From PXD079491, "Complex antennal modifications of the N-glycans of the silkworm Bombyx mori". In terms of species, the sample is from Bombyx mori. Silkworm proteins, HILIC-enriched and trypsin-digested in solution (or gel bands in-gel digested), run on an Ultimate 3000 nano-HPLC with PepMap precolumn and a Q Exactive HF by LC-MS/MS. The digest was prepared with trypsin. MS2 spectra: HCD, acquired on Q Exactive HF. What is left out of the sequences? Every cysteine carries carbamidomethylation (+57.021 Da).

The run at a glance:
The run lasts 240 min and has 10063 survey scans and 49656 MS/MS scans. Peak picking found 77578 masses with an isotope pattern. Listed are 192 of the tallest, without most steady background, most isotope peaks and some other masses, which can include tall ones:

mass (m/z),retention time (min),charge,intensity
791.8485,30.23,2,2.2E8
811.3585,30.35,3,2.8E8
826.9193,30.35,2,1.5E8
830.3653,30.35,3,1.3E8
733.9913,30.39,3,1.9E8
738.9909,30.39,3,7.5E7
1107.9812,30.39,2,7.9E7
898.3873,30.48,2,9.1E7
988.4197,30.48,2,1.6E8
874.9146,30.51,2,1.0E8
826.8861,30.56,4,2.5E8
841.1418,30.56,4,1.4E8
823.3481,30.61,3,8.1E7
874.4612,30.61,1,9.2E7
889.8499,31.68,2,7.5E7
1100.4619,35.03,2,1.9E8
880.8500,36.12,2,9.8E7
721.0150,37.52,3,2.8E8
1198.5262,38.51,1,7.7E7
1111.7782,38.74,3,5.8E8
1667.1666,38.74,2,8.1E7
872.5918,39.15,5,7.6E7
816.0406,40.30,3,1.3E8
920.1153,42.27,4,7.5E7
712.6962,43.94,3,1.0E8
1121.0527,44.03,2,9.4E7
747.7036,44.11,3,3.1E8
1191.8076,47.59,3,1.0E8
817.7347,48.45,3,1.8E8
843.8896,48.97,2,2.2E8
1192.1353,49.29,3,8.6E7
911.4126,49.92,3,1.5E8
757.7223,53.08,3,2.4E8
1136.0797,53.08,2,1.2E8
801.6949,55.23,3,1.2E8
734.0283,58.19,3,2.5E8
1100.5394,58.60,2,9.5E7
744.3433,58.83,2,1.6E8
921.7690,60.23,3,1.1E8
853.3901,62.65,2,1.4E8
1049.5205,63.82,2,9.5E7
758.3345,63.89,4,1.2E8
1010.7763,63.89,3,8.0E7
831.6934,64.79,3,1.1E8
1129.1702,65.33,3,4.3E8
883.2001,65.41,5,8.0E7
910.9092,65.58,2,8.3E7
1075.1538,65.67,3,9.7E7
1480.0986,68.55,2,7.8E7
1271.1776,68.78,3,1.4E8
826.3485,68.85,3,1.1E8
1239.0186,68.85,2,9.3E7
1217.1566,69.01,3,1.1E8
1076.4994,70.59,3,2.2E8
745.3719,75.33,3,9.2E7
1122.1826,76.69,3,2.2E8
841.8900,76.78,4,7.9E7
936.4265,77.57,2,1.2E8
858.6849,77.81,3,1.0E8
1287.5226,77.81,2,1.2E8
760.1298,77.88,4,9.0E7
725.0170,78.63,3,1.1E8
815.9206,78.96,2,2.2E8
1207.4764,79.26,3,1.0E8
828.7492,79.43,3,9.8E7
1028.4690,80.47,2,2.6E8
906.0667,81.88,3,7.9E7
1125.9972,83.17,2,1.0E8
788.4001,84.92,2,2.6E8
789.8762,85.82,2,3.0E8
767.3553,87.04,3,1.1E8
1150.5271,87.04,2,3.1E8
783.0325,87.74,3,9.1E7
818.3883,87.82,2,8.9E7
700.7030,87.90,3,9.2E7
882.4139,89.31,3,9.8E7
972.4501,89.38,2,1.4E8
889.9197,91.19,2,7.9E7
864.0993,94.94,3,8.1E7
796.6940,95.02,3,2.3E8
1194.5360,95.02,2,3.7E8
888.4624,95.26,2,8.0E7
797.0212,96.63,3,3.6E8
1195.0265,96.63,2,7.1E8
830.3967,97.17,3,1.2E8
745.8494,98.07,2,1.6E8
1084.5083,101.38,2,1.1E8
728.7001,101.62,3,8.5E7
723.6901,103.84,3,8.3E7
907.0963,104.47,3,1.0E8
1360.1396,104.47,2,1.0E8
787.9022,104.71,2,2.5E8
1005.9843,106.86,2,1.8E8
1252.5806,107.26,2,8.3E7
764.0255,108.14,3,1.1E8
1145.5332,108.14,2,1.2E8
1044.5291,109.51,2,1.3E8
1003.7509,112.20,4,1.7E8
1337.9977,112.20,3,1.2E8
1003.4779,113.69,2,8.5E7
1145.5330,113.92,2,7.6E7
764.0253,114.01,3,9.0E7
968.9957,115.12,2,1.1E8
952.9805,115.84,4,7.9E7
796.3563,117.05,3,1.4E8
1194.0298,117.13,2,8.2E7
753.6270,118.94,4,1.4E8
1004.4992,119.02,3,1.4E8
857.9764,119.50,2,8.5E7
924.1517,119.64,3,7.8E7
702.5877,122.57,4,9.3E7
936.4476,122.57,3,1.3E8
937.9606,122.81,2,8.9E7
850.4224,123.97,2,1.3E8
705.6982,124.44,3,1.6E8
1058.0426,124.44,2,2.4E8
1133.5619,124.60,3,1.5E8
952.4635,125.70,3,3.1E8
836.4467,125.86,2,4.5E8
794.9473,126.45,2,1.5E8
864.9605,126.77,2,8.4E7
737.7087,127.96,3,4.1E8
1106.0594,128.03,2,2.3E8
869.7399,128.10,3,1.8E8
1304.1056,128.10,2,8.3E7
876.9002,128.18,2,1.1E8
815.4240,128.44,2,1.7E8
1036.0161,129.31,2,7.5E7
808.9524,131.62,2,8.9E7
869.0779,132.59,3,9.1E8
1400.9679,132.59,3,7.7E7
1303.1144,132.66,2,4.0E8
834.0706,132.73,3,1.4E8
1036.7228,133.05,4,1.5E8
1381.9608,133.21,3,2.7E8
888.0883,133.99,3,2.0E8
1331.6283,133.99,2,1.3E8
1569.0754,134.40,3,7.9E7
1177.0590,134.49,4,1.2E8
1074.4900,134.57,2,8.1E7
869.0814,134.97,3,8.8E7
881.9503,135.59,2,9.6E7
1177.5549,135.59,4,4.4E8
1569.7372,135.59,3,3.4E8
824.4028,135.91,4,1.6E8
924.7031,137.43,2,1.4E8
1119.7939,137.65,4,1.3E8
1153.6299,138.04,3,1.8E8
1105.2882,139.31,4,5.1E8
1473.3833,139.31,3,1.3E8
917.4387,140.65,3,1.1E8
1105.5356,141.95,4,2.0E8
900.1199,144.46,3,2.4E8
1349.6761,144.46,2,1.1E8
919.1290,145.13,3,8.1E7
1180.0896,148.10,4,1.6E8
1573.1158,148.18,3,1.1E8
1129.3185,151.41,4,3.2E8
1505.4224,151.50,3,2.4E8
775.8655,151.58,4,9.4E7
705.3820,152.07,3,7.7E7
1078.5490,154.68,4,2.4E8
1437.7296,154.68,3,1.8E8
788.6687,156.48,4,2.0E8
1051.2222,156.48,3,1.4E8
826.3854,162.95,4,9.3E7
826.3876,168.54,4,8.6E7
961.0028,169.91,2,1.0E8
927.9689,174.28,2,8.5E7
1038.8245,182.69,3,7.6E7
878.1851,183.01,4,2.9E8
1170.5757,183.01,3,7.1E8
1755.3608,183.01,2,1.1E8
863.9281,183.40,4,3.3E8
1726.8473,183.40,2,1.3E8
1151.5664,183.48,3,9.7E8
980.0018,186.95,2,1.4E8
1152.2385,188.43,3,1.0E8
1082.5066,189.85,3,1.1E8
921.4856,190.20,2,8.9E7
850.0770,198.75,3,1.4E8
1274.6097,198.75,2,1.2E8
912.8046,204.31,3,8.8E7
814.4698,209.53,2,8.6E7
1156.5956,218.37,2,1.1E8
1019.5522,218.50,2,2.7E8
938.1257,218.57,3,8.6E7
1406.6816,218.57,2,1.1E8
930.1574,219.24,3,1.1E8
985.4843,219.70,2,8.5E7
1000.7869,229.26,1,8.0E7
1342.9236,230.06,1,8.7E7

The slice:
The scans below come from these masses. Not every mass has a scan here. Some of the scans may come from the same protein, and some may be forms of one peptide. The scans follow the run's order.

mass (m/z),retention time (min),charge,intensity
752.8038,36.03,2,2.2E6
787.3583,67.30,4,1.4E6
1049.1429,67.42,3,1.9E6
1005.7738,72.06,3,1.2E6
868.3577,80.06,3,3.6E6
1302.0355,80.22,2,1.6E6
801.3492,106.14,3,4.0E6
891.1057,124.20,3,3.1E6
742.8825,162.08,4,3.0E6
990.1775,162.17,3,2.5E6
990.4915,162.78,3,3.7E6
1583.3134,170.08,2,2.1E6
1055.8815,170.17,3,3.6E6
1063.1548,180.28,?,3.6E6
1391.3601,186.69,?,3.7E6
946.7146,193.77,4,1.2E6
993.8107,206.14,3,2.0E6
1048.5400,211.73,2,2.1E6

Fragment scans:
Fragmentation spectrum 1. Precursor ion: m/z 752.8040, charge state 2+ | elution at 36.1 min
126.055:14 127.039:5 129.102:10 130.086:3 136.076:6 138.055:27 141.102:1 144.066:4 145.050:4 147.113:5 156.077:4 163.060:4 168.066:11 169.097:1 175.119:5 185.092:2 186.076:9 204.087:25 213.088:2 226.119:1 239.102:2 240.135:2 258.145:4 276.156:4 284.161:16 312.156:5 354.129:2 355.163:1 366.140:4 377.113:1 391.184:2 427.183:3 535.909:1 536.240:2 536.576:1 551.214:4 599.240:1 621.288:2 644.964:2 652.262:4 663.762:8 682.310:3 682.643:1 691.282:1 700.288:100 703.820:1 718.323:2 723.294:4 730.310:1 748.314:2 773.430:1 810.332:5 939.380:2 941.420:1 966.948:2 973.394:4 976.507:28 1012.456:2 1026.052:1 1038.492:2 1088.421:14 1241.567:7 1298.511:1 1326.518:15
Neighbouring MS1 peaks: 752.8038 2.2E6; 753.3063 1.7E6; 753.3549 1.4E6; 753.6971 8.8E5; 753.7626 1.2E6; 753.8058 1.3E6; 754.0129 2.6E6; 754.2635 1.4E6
Proposed peptide: KEDCNQNYYDR 90%
From: Mitogen-activated protein kinase kinase kinase 7 (A0A8R2AQW7)
Ions assigned: 136.076 is imm. Y; 175.119 is y1; 240.135 is b2-H2O; 258.145 is b2; 355.163 is b3-H2O; 599.240 is y4-NH3; 730.310 is y5

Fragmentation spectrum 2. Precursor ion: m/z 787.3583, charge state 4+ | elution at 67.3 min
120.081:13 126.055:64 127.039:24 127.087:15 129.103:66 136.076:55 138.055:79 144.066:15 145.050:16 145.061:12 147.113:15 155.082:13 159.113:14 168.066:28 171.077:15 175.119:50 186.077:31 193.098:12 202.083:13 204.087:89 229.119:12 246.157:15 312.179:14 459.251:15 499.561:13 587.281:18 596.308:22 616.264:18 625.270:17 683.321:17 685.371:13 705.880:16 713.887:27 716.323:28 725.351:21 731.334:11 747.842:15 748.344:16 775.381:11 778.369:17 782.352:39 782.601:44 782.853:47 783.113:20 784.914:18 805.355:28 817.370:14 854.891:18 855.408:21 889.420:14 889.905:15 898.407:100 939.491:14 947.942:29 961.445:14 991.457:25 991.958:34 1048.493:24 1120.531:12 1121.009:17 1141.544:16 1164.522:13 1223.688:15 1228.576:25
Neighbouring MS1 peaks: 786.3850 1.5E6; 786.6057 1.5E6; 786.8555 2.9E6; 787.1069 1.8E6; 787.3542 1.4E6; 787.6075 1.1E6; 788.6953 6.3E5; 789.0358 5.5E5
Proposed peptide: KNESGAETSGSNSVSVDEHSSDTIEHFHR as its M+3 isotope 65% or KNESGAETSGSN(+0.98)SVSVDEHSSDTIEHFHR as its M+2 isotope 30%
Either deamidation, or the instrument picked a heavier isotope.
From: Ubiquitin carboxyl-terminal hydrolase MINDY (101740373, A0A8R2AM44)
Ions assigned (top candidate): 120.081 is imm. F; 175.119 is y1; 312.179 is y2; 459.251 is y3; 587.281 is b6; 596.308 is y4; 616.264 is b13-H2O(2+); 625.270 is b13(2+); 683.321 is y11(2+); 716.323 is b7; 725.351 is y5; 747.842 is y12(2+); 748.344 is y12(2+) M+1; 782.352 is parent-NH3(4+); 782.601 is parent-NH3(4+) M+1; 782.853 is parent-NH3(4+) M+2; 805.355 is y13(2+); 817.370 is b8; 854.891 is y14(2+); 898.407 is y15(2+); 939.491 is y7; 947.942 is y16(2+); 991.457 is y17(2+); 991.958 is y17(2+) M+1; 1141.544 is y9; 1228.576 is y10

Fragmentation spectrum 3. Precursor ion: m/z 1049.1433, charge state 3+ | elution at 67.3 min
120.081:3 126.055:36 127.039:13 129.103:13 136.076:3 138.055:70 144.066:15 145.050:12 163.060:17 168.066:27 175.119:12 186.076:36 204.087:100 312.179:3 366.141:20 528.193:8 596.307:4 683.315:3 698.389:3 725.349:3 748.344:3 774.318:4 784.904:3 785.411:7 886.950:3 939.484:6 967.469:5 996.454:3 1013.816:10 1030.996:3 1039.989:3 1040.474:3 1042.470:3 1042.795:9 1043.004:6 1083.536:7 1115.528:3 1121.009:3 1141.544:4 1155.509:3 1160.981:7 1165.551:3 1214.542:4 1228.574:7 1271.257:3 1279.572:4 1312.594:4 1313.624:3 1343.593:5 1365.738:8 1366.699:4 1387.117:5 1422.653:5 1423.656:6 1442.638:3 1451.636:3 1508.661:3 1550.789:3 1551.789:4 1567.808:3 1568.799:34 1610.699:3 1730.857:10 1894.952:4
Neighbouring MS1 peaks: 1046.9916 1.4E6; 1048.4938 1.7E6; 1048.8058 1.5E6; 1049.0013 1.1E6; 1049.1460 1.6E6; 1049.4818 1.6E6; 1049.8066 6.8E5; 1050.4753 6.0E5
Proposed peptide: KNESGAETSGSN(+0.98)SVSVDEHSSDTIEHFHR as its M+1 isotope 75% or KNESGAETSGSNSVSVDEHSSDTIEHFHR as its M+2 isotope 10% or KN(+0.98)ESGAETSGSNSVSVDEHSSDTIEHFHR as its M+1 isotope 5%
Either deamidation, or the instrument picked a heavier isotope.
From: Ubiquitin carboxyl-terminal hydrolase MINDY (101740373, A0A8R2AM44)
Ions assigned (top candidate): 120.081 is imm. F; 175.119 is y1; 312.179 is y2; 596.307 is y4; 683.315 is y11(2+); 725.349 is y5; 939.484 is y7; 1040.474 is y18-NH3(2+); 1042.795 is parent-H2O(3+); 1121.009 is y20(2+); 1141.544 is y9; 1155.509 is y21-H2O(2+); 1228.574 is y10; 1279.572 is y23(2+); 1343.593 is b26(2+); 1387.117 is y26(2+); 1442.638 is y27-H2O(2+); 1451.636 is y27(2+); 1508.661 is y28(2+)

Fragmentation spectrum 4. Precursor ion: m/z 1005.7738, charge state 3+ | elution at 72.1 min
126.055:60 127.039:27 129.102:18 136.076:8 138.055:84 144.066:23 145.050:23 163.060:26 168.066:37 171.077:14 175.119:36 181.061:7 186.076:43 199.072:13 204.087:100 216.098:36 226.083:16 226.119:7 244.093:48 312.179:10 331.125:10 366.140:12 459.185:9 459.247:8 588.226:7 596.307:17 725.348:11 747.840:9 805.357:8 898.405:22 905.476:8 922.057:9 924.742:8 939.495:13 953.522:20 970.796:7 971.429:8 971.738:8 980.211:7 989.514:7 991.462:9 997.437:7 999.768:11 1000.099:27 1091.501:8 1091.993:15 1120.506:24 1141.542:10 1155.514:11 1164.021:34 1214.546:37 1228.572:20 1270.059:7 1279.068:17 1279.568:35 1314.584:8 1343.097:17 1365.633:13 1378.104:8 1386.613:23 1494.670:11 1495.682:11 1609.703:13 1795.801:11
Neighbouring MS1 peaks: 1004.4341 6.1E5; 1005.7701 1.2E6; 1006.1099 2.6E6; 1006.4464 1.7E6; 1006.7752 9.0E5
Proposed peptide: NESGAETSGSNSVSVDEHSSDTIEHFHR 99%
From: Ubiquitin carboxyl-terminal hydrolase MINDY (101740373, A0A8R2AM44)
Ions assigned: 175.119 is y1; 216.098 is a2; 226.083 is b2-H2O; 244.093 is b2; 312.179 is y2; 331.125 is b3; 459.185 is b5; 459.247 is y3; 588.226 is b6; 596.307 is y4; 725.348 is y5; 747.840 is y12(2+); 805.357 is y13(2+); 898.405 is y15(2+); 924.742 is y26(3+); 991.462 is y17(2+); 999.768 is parent-H2O(3+); 1000.099 is parent-NH3(3+); 1091.993 is y19(2+); 1120.506 is y20(2+); 1141.542 is y9; 1155.514 is y21-NH3(2+); 1164.021 is y21(2+); 1214.546 is y22(2+); 1228.572 is y10; 1270.059 is y23-H2O(2+); 1279.068 is y23(2+); 1279.568 is y23(2+) M+1; 1314.584 is y24(2+); 1343.097 is y25(2+); 1365.633 is y11; 1378.104 is y26-NH3(2+); 1386.613 is y26(2+); 1494.670 is y12; 1495.682 is y12 M+1; 1609.703 is y13; 1795.801 is y15

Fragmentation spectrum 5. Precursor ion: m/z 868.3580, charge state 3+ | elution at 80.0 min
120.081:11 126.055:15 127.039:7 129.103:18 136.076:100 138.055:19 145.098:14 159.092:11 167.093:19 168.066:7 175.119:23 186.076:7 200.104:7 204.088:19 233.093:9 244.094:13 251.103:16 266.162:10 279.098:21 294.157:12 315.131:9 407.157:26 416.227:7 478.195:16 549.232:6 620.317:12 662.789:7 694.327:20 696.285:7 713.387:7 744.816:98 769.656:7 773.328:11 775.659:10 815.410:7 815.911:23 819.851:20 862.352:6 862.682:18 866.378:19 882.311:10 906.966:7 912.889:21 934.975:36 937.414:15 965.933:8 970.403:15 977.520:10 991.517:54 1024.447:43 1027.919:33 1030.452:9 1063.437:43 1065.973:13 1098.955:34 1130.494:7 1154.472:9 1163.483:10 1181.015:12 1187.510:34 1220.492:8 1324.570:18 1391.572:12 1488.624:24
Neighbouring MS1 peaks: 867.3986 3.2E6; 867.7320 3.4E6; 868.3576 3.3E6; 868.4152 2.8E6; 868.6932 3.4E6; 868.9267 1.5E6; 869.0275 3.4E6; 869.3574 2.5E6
Proposed peptide: YDQAADDWGEQHYSAGDNNYQR 99%
From: Sorting nexin (101740506, A0A8R2G958)
Ions assigned: 136.076 is imm. Y; 159.092 is imm. W; 175.119 is y1; 200.104 is internal QA; 244.094 is internal DQ; 251.103 is a2; 279.098 is b2; 315.131 is internal DQA; 407.157 is b3; 478.195 is b4; 549.232 is b5; 662.789 is y11(2+); 694.327 is y5; 775.659 is y20(3+); 819.851 is y14(2+); 862.352 is parent-H2O(3+); 862.682 is parent-NH3(3+); 866.378 is y7; 912.889 is y15(2+); 937.414 is y8; 970.403 is y16(2+); 1024.447 is y9; 1027.919 is y17(2+); 1063.437 is y18(2+); 1098.955 is y19(2+); 1154.472 is y20-NH3(2+); 1187.510 is y10; 1220.492 is y21(2+); 1324.570 is y11

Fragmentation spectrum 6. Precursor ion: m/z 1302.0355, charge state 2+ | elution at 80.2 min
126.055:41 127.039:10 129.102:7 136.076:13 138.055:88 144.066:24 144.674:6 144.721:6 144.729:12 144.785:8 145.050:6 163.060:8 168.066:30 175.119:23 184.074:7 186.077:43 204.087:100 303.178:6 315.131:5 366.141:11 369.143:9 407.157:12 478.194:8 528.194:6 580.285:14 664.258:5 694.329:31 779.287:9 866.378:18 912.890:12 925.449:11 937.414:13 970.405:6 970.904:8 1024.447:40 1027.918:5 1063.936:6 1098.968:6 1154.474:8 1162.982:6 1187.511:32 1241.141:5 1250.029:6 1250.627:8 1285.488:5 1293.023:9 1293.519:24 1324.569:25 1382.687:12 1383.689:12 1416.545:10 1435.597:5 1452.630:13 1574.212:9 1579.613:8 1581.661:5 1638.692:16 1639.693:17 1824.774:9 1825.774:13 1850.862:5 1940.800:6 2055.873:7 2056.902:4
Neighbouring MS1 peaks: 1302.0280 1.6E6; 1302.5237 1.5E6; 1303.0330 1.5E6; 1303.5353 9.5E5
Same neutral mass as scan 5, in a different charge state and at about the same time. The peaks in common include scan 5's y7, y8, y9, y10, y11, y15(2+), y16(2+) and y17(2+).
Proposed peptide: YDQAADDWGEQHYSAGDNNYQR 99%
From: Sorting nexin (101740506, A0A8R2G958)
Ions assigned: 136.076 is imm. Y; 175.119 is y1; 303.178 is y2; 315.131 is internal DQA; 407.157 is b3; 478.194 is b4; 580.285 is y4; 664.258 is b6; 694.329 is y5; 779.287 is b7; 866.378 is y7; 912.890 is y15(2+); 937.414 is y8; 970.405 is y16(2+); 970.904 is y16(2+) M+1; 1024.447 is y9; 1027.918 is y17(2+); 1154.474 is y20-NH3(2+); 1162.982 is y20(2+); 1187.511 is y10; 1293.023 is parent-H2O(2+); 1293.519 is parent-NH3(2+); 1324.569 is y11; 1416.545 is b12; 1435.597 is y12-NH3; 1452.630 is y12; 1579.613 is b13; 1581.661 is y13; 1638.692 is y14; 1639.693 is y14 M+1; 1824.774 is y15; 1825.774 is y15 M+1

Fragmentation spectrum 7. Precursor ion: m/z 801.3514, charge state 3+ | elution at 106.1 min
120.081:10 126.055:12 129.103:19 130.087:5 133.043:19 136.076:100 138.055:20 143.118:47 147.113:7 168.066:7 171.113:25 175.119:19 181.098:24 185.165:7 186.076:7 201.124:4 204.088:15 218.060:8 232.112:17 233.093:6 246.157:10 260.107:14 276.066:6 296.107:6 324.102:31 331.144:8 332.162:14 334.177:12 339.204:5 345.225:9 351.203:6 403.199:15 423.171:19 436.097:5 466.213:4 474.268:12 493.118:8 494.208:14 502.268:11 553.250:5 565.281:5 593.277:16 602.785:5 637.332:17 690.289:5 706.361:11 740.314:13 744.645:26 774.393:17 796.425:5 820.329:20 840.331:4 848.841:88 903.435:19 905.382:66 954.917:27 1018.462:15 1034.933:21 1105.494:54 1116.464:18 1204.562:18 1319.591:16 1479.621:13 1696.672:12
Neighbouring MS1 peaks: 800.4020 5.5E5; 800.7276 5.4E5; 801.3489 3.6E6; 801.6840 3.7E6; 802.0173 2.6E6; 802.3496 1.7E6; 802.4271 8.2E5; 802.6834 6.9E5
Proposed peptide: AVYCVIGCCDVSDEHYEVAR 99%
From: Nuclear pore protein (101742073, A0A8R1WQE3)
Ions assigned: 133.043 is imm. C(cam); 136.076 is imm. Y; 143.118 is a2; 171.113 is b2; 175.119 is y1; 218.060 is internal GC; 232.112 is internal CV-CO; 246.157 is y2; 260.107 is internal CV; 276.066 is internal CD; 296.107 is internal YC-CO; 324.102 is internal YC; 331.144 is internal IGC; 334.177 is b3; 345.225 is y3; 423.171 is internal VYC; 436.097 is internal CCD; 466.213 is a4; 474.268 is y4; 493.118 is internal GCCD; 494.208 is b4; 553.250 is y9(2+); 565.281 is a5; 593.277 is b5; 602.785 is y10(2+); 637.332 is y5; 690.289 is y17(3+); 706.361 is b6; 740.314 is y12(2+); 744.645 is y18(3+); 774.393 is y6; 820.329 is y13(2+); 840.331 is y14-NH3(2+); 848.841 is y14(2+); 903.435 is y7; 905.382 is y15(2+); 954.917 is y16(2+); 1018.462 is y8; 1034.933 is y17(2+); 1105.494 is y9; 1116.464 is y18(2+); 1204.562 is y10; 1319.591 is y11; 1479.621 is y12; 1696.672 is y14

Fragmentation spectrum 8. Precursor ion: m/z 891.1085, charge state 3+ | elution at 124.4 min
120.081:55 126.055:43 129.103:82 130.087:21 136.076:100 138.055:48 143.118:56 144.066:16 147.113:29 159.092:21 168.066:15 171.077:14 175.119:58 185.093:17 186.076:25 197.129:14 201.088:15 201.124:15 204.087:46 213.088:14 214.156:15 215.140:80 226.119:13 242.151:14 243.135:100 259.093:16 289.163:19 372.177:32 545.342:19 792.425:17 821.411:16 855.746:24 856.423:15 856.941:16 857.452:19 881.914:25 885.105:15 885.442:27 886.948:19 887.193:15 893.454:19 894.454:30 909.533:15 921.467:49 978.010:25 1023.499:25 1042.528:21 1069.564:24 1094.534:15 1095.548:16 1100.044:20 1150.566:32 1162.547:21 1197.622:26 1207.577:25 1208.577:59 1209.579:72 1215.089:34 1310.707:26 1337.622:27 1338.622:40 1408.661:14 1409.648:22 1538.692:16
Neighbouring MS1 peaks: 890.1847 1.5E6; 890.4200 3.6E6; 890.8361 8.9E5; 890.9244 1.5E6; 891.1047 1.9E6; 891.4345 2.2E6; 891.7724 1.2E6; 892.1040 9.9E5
Proposed peptide: LEETDEIEESSVLQCHQVGTLVR 99%
From: Small-subunit processome Utp12 domain-containing protein (A0A8R2M262)
Ions assigned: 175.119 is y1; 215.140 is a2; 243.135 is b2; 372.177 is b3; 545.342 is y5; 792.425 is y14(2+); 856.941 is y15(2+); 885.105 is parent-H2O(3+); 885.442 is parent-H2O(3+) M+1; 909.533 is y8; 921.467 is y16(2+); 978.010 is y17(2+); 1042.528 is y18(2+); 1069.564 is y9; 1100.044 is y19(2+); 1150.566 is y20(2+); 1197.622 is y10; 1215.089 is y21(2+); 1310.707 is y11

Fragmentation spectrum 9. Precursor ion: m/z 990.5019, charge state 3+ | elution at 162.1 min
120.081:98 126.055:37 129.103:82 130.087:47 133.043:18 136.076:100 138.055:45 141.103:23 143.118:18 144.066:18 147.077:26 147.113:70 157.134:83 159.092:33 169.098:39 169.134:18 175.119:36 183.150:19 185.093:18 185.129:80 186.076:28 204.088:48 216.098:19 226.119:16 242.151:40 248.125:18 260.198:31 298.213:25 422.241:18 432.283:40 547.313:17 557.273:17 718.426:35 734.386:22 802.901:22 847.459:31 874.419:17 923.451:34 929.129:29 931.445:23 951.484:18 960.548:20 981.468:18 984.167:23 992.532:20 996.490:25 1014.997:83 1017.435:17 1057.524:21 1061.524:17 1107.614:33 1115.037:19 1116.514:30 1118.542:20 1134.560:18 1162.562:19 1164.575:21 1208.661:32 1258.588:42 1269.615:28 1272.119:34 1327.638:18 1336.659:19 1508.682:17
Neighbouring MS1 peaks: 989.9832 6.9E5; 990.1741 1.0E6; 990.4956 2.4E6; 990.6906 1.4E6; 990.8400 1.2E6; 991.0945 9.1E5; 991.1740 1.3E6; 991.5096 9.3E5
Proposed peptide: ALLQSQVDHITEQCHTFINSVDTAIK as its M+1 isotope 98%
From: Sorting nexin (101740506, A0A8R2G958)
Ions assigned: 120.081 is imm. F; 129.103 is y1-H2O; 130.087 is y1-NH3; 133.043 is imm. C(cam); 147.113 is y1; 157.134 is a2; 185.129 is b2; 216.098 is internal QS; 242.151 is internal LQ; 260.198 is y2; 298.213 is b3; 432.283 is y4; 547.313 is y5; 847.459 is y8; 923.451 is y16-H2O(2+); 931.445 is b16(2+); 960.548 is y9; 984.167 is parent-H2O(3+); 992.532 is b9; 1057.524 is y18(2+); 1061.524 is b18(2+); 1107.614 is y10; 1115.037 is y19(2+); 1118.542 is b19(2+); 1164.575 is y20(2+); 1208.661 is y11; 1272.119 is y22(2+); 1327.638 is y23-NH3(2+)

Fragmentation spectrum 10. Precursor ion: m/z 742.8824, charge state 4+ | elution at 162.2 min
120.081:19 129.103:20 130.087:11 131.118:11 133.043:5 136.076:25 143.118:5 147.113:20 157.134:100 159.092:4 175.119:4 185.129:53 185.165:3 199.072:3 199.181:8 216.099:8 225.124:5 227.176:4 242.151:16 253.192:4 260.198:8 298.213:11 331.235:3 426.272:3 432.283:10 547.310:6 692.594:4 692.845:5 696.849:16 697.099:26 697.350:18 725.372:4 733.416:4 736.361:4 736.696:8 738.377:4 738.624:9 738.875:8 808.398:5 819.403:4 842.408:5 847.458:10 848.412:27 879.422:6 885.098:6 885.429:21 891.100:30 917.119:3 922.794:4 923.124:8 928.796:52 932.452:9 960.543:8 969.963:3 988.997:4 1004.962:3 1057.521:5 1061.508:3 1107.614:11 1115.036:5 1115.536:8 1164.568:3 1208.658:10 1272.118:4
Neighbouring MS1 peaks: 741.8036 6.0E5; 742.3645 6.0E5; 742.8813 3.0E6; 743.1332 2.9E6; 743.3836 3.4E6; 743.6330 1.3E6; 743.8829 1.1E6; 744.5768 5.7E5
Proposed peptide: ALLQSQVDHITEQCHTFINSVDTAIK 99%
From: Sorting nexin (101740506, A0A8R2G958)
Ions assigned: 120.081 is imm. F; 129.103 is y1-H2O; 130.087 is y1-NH3; 133.043 is imm. C(cam); 147.113 is y1; 157.134 is a2; 185.129 is b2; 199.181 is internal LL-CO; 216.099 is internal QS; 227.176 is internal LL; 242.151 is internal LQ; 260.198 is y2; 298.213 is b3; 331.235 is y3; 426.272 is b4; 432.283 is y4; 547.310 is y5; 696.849 is y24(4+); 697.099 is y24(4+) M+1; 697.350 is y24(4+) M+2; 733.416 is y7; 738.377 is parent-H2O(4+); 738.624 is parent-NH3(4+); 738.875 is parent-NH3(4+) M+1; 808.398 is y14-H2O(2+); 819.403 is y21(3+); 847.458 is y8; 848.412 is y22(3+); 891.100 is y23(3+); 928.796 is y24(3+); 932.452 is y16(2+); 960.543 is y9; 988.997 is y17(2+); 1057.521 is y18(2+); 1107.614 is y10; 1115.036 is y19(2+); 1115.536 is y19(2+) M+1; 1164.568 is y20(2+); 1208.658 is y11; 1272.118 is y22(2+)

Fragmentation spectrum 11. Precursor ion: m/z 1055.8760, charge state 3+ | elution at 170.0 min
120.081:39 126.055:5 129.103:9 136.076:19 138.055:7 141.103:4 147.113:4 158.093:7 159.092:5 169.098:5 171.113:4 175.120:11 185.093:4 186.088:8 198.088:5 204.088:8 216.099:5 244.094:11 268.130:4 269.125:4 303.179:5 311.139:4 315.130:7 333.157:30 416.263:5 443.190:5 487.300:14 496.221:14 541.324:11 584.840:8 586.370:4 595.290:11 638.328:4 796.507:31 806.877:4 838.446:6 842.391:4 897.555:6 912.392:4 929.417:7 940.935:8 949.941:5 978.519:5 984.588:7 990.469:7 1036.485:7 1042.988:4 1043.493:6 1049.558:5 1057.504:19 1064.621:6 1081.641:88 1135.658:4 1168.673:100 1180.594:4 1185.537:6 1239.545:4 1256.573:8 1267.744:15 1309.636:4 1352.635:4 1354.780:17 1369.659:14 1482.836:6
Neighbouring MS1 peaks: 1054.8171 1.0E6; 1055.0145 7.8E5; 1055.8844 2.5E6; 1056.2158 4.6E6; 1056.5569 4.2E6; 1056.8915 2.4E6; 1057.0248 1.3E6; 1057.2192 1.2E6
Proposed peptide: NAFYVGNYQQAINEAQSVSPSTPLVALQR 99%
From: Coatomer subunit epsilon (COPE, D2Y4R6)
Ions assigned: 120.081 is imm. F; 136.076 is imm. Y; 158.093 is a2; 171.113 is internal VA; 175.120 is y1; 185.093 is internal SP; 186.088 is b2; 198.088 is internal QS-H2O; 216.099 is internal QS; 244.094 is internal NE; 303.179 is y2; 311.139 is internal FY; 315.130 is internal NEA; 333.157 is b3; 416.263 is y3; 443.190 is internal NEAQ; 487.300 is y4; 496.221 is b4; 541.324 is y10(2+); 584.840 is y11(2+); 586.370 is y5; 595.290 is b5; 796.507 is y7; 897.555 is y8; 912.392 is b8-NH3; 929.417 is b8; 984.588 is y9; 1064.621 is y10-NH3; 1081.641 is y10; 1168.673 is y11; 1185.537 is b10; 1239.545 is b11-NH3; 1256.573 is b11; 1267.744 is y12; 1352.635 is b12-NH3; 1354.780 is y13; 1369.659 is b12; 1482.836 is y14

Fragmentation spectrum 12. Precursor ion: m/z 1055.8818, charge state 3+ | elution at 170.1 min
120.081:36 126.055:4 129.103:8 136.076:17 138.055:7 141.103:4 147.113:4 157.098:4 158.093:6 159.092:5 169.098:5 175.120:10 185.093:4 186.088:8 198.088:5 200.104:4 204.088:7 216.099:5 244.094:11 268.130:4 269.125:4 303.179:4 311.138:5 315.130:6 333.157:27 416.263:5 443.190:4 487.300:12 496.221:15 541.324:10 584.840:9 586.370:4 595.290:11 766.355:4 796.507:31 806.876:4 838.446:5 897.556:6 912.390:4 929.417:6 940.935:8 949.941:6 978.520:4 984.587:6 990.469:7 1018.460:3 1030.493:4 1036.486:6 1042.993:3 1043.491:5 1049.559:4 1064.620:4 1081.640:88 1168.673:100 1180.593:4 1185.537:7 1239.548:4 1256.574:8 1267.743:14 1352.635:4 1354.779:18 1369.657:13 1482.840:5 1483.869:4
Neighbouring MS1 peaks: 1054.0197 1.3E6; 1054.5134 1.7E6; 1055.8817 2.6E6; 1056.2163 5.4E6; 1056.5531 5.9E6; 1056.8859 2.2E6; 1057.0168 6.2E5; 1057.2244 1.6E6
Same precursor as scan 11 and at about the same time. Shared peaks include that scan's y9, y10, y10(2+), y11, y11(2+), y12, y13 and y14.
Proposed peptide: NAFYVGNYQQAINEAQSVSPSTPLVALQR 99%
From: Coatomer subunit epsilon (COPE, D2Y4R6)
Ions assigned: 120.081 is imm. F; 129.103 is internal VG-CO; 136.076 is imm. Y; 157.098 is internal VG; 158.093 is a2; 175.120 is y1; 185.093 is internal SP; 186.088 is b2; 198.088 is internal QS-H2O; 200.104 is internal QA; 216.099 is internal QS; 244.094 is internal NE; 303.179 is y2; 311.138 is internal FY; 315.130 is internal NEA; 333.157 is b3; 416.263 is y3; 443.190 is internal NEAQ; 487.300 is y4; 496.221 is b4; 541.324 is y10(2+); 584.840 is y11(2+); 586.370 is y5; 595.290 is b5; 766.355 is b7; 796.507 is y7; 897.556 is y8; 912.390 is b8-NH3; 929.417 is b8; 984.587 is y9; 1064.620 is y10-NH3; 1081.640 is y10; 1168.673 is y11; 1185.537 is b10; 1239.548 is b11-NH3; 1256.574 is b11; 1267.743 is y12; 1352.635 is b12-NH3; 1354.779 is y13; 1369.657 is b12; 1482.840 is y14

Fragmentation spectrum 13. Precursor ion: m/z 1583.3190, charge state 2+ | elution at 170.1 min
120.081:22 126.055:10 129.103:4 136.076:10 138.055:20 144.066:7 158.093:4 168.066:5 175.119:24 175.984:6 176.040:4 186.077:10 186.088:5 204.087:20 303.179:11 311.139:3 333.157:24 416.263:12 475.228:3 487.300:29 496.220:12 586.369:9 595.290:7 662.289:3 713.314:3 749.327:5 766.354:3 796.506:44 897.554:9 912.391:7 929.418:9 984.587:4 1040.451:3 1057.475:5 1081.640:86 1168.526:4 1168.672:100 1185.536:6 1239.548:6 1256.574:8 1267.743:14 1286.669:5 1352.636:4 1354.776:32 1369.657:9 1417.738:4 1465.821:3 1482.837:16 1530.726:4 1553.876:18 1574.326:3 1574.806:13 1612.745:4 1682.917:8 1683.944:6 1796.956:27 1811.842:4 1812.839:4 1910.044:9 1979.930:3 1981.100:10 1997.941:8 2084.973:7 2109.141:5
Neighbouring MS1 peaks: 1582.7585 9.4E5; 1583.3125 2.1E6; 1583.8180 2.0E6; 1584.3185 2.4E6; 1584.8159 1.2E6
Same neutral mass as scan 12, in a different charge state and at about the same time. Shared peaks include that scan's y7, y8, y9, y10, y11, y12, y13 and y14.
Proposed peptide: NAFYVGNYQQAINEAQSVSPSTPLVALQR 99%
From: Coatomer subunit epsilon (COPE, D2Y4R6)
Ions assigned: 120.081 is imm. F; 136.076 is imm. Y; 158.093 is a2; 175.119 is y1; 186.088 is b2; 303.179 is y2; 311.139 is internal FY; 333.157 is b3; 416.263 is y3; 487.300 is y4; 496.220 is b4; 586.369 is y5; 595.290 is b5; 749.327 is b7-NH3; 766.354 is b7; 796.506 is y7; 897.554 is y8; 912.391 is b8-NH3; 929.418 is b8; 984.587 is y9; 1040.451 is b9-NH3; 1057.475 is b9; 1081.640 is y10; 1168.672 is y11; 1185.536 is b10; 1239.548 is b11-NH3; 1256.574 is b11; 1267.743 is y12; 1352.636 is b12-NH3; 1354.776 is y13; 1369.657 is b12; 1482.837 is y14; 1553.876 is y15; 1574.806 is parent-NH3(2+); 1612.745 is b14; 1682.917 is y16; 1796.956 is y17; 1811.842 is b16; 1812.839 is b16 M+1; 1910.044 is y18; 1979.930 is b18-H2O; 1997.941 is b18; 2084.973 is b19; 2109.141 is y20

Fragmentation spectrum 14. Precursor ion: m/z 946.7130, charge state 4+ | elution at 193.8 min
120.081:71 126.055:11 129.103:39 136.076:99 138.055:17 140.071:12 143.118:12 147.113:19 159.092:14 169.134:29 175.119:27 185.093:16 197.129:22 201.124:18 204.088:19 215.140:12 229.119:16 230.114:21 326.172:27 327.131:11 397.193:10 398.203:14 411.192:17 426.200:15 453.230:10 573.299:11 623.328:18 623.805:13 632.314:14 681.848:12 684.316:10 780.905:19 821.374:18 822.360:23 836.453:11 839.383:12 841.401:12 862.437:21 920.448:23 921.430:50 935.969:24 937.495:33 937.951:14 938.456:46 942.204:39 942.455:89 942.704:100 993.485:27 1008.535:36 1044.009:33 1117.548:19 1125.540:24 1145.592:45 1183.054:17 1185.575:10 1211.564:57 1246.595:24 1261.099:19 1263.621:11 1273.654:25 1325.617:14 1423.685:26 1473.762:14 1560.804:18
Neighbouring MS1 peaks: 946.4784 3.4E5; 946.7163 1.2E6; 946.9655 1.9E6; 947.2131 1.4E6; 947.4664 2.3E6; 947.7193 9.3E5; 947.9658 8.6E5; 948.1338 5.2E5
Proposed peptide: QTNVQMHVPVEVGDYTDFYSSLQHATNVGIMFR 99%
From: Fumarylacetoacetase (693082, Q2F699)
Ions assigned: 120.081 is imm. F; 136.076 is imm. Y; 169.134 is internal VP-CO; 175.119 is y1; 197.129 is internal VP; 201.124 is internal SL; 229.119 is internal VE; 230.114 is b2; 326.172 is internal PVE; 327.131 is b3-NH3; 411.192 is b7-H2O(2+); 426.200 is b4-NH3; 453.230 is y3; 573.299 is y10(2+); 623.805 is b11-NH3(2+); 632.314 is b11(2+); 681.848 is b12(2+); 684.316 is b6-H2O; 780.905 is y14(2+); 821.374 is b7-H2O; 822.360 is b7-NH3; 836.453 is y7; 839.383 is b7; 862.437 is y15(2+); 920.448 is b8-H2O; 921.430 is b8-NH3; 935.969 is y16(2+); 937.495 is y8; 938.456 is b8; 942.204 is parent-H2O(4+); 942.455 is parent-NH3(4+); 942.704 is parent-NH3(4+) M+1; 993.485 is y17(2+); 1008.535 is y9; 1044.009 is y18(2+); 1117.548 is b10-NH3; 1125.540 is y19(2+); 1145.592 is y10; 1183.054 is y20(2+); 1185.575 is y31(3+); 1211.564 is y21(2+); 1246.595 is b11-NH3; 1261.099 is y22(2+); 1263.621 is b11; 1273.654 is y11; 1325.617 is y23(2+); 1423.685 is y25(2+); 1473.762 is y13; 1560.804 is y14

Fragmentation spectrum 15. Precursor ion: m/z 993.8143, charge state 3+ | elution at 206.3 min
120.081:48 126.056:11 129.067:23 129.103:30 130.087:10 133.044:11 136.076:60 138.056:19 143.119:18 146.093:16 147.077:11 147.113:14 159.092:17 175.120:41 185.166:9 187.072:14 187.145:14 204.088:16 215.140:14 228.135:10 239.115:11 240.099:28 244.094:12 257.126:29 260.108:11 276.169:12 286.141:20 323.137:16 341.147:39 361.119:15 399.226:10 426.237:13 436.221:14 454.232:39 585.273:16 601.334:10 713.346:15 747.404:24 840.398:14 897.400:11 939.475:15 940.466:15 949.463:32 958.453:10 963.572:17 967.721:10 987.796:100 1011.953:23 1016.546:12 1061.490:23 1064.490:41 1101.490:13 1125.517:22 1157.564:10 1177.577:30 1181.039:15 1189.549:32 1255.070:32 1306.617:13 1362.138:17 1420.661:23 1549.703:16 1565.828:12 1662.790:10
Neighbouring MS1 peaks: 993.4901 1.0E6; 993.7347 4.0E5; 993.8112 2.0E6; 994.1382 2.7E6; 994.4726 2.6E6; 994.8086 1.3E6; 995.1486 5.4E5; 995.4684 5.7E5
Proposed peptide: QQTLMQQVCAELENELDSDSEEVKR 99%
From: Peroxin-19 (101743537, A0A8R2AHG6)
Ions assigned: 133.044 is imm. C(cam); 175.120 is y1; 187.145 is internal TL-CO; 215.140 is internal TL; 228.135 is internal QV; 239.115 is b2-H2O; 240.099 is b2-NH3; 244.094 is internal EN; 257.126 is b2; 260.108 is internal MQ; 341.147 is b3-NH3; 361.119 is internal CAE; 454.232 is b4-NH3; 585.273 is b5-NH3; 747.404 is y6; 939.475 is b8-H2O; 940.466 is b8-NH3; 949.463 is y8; 987.796 is parent-H2O(3+); 1011.953 is y17(2+); 1061.490 is y18(2+); 1064.490 is y9; 1125.517 is y19(2+); 1177.577 is y10; 1181.039 is y20-NH3(2+); 1189.549 is y20(2+); 1255.070 is y21(2+); 1306.617 is y11; 1362.138 is y23(2+); 1420.661 is y12; 1549.703 is y13; 1662.790 is y14

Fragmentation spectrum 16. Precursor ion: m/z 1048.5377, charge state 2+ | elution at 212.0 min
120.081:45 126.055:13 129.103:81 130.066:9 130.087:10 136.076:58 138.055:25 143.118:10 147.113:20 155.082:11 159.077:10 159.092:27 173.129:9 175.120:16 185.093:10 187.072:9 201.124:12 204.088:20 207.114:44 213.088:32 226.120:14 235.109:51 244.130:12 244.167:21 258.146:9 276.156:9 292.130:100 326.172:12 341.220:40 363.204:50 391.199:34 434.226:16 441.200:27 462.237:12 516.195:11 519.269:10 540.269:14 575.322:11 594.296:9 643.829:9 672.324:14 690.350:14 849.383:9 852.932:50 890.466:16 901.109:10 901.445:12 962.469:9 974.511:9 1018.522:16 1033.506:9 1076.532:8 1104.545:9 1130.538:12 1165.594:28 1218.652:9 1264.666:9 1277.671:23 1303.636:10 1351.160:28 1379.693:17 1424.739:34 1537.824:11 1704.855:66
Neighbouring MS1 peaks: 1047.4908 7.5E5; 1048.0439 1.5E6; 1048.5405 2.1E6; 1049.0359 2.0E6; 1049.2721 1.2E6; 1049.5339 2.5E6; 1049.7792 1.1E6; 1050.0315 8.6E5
Proposed peptide: DAEDKIFGFVLLNDWSAR 90%
From: Fumarylacetoacetase (693082, Q2F699)
Ions assigned: 120.081 is imm. F; 159.077 is a2; 159.092 is imm. W; 175.120 is y1; 187.072 is b2; 519.269 is y4; 672.324 is b6; 974.511 is y8; 1104.545 is b10-H2O; 1277.671 is y11; 1424.739 is y12; 1537.824 is y13
Another precursor seems to contribute: AYGVPDIDVFQTVDLWEK, charge 2, m/z 1048.02; its peaks: 147.113 is y1; 235.109 is b2; 276.156 is y2; 292.130 is b3; 391.199 is b4; 462.237 is y3; 575.322 is y4; 690.350 is y5; 890.466 is y7; 1018.522 is y8; 1165.594 is y9; 1264.666 is y10; 1379.693 is y11; 1704.855 is y14

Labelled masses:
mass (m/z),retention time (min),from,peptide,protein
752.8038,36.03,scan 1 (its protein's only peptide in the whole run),KEDCNQNYYDR,Mitogen-activated protein kinase kinase kinase 7 (A0A8R2AQW7) (rests on one peptide)
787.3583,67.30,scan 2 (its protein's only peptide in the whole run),KNESGAETSGSNSVSVDEHSSDTIEHFHR as its M+3 isotope (uncertain),Ubiquitin carboxyl-terminal hydrolase MINDY (A0A8R2AM44) (rests on one peptide)
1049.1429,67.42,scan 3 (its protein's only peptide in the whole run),KNESGAETSGSN(+0.98)SVSVDEHSSDTIEHFHR as its M+1 isotope (uncertain),Ubiquitin carboxyl-terminal hydrolase MINDY (A0A8R2AM44) (rests on one peptide)
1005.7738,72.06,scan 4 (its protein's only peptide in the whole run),NESGAETSGSNSVSVDEHSSDTIEHFHR,Ubiquitin carboxyl-terminal hydrolase MINDY (A0A8R2AM44) (rests on one peptide)
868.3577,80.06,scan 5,YDQAADDWGEQHYSAGDNNYQR,Sorting nexin (A0A8R2G958)
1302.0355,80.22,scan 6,YDQAADDWGEQHYSAGDNNYQR,Sorting nexin (A0A8R2G958)
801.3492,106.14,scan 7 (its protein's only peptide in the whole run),AVYCVIGCCDVSDEHYEVAR,Nuclear pore protein (A0A8R1WQE3) (rests on one peptide)
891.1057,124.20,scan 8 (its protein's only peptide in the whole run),LEETDEIEESSVLQCHQVGTLVR,Small-subunit processome Utp12 domain-containing protein (A0A8R2M262) (rests on one peptide)
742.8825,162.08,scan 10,ALLQSQVDHITEQCHTFINSVDTAIK,Sorting nexin (A0A8R2G958)
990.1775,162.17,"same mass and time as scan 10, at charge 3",ALLQSQVDHITEQCHTFINSVDTAIK,Sorting nexin (A0A8R2G958)
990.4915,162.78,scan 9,ALLQSQVDHITEQCHTFINSVDTAIK as its M+1 isotope,Sorting nexin (A0A8R2G958)
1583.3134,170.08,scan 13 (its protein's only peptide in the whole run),NAFYVGNYQQAINEAQSVSPSTPLVALQR,COPE (rests on one peptide)
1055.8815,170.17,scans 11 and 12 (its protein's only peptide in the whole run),NAFYVGNYQQAINEAQSVSPSTPLVALQR,COPE (rests on one peptide)
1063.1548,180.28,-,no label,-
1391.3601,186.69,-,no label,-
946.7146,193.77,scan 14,QTNVQMHVPVEVGDYTDFYSSLQHATNVGIMFR,Fumarylacetoacetase (Q2F699)
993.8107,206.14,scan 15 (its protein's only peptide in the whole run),QQTLMQQVCAELENELDSDSEEVKR,Peroxin-19 (A0A8R2AHG6) (rests on one peptide)
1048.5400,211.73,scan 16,DAEDKIFGFVLLNDWSAR,Fumarylacetoacetase (Q2F699)

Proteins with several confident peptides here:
- Scans 2, 3 and 4: 2 peptides of Ubiquitin carboxyl-terminal hydrolase MINDY (101740373, A0A8R2AM44). These scans cover residues 112-140 of its 432 residues.
- Scans 5, 6, 9 and 10: 2 peptides of Sorting nexin (101740506, A0A8R2G958). These scans cover residues 77-98 and 351-376 of its 558 residues.
- Scans 14 and 16: 2 peptides of Fumarylacetoacetase (693082, Q2F699). These scans cover residues 111-143 and 222-239 of its 423 residues.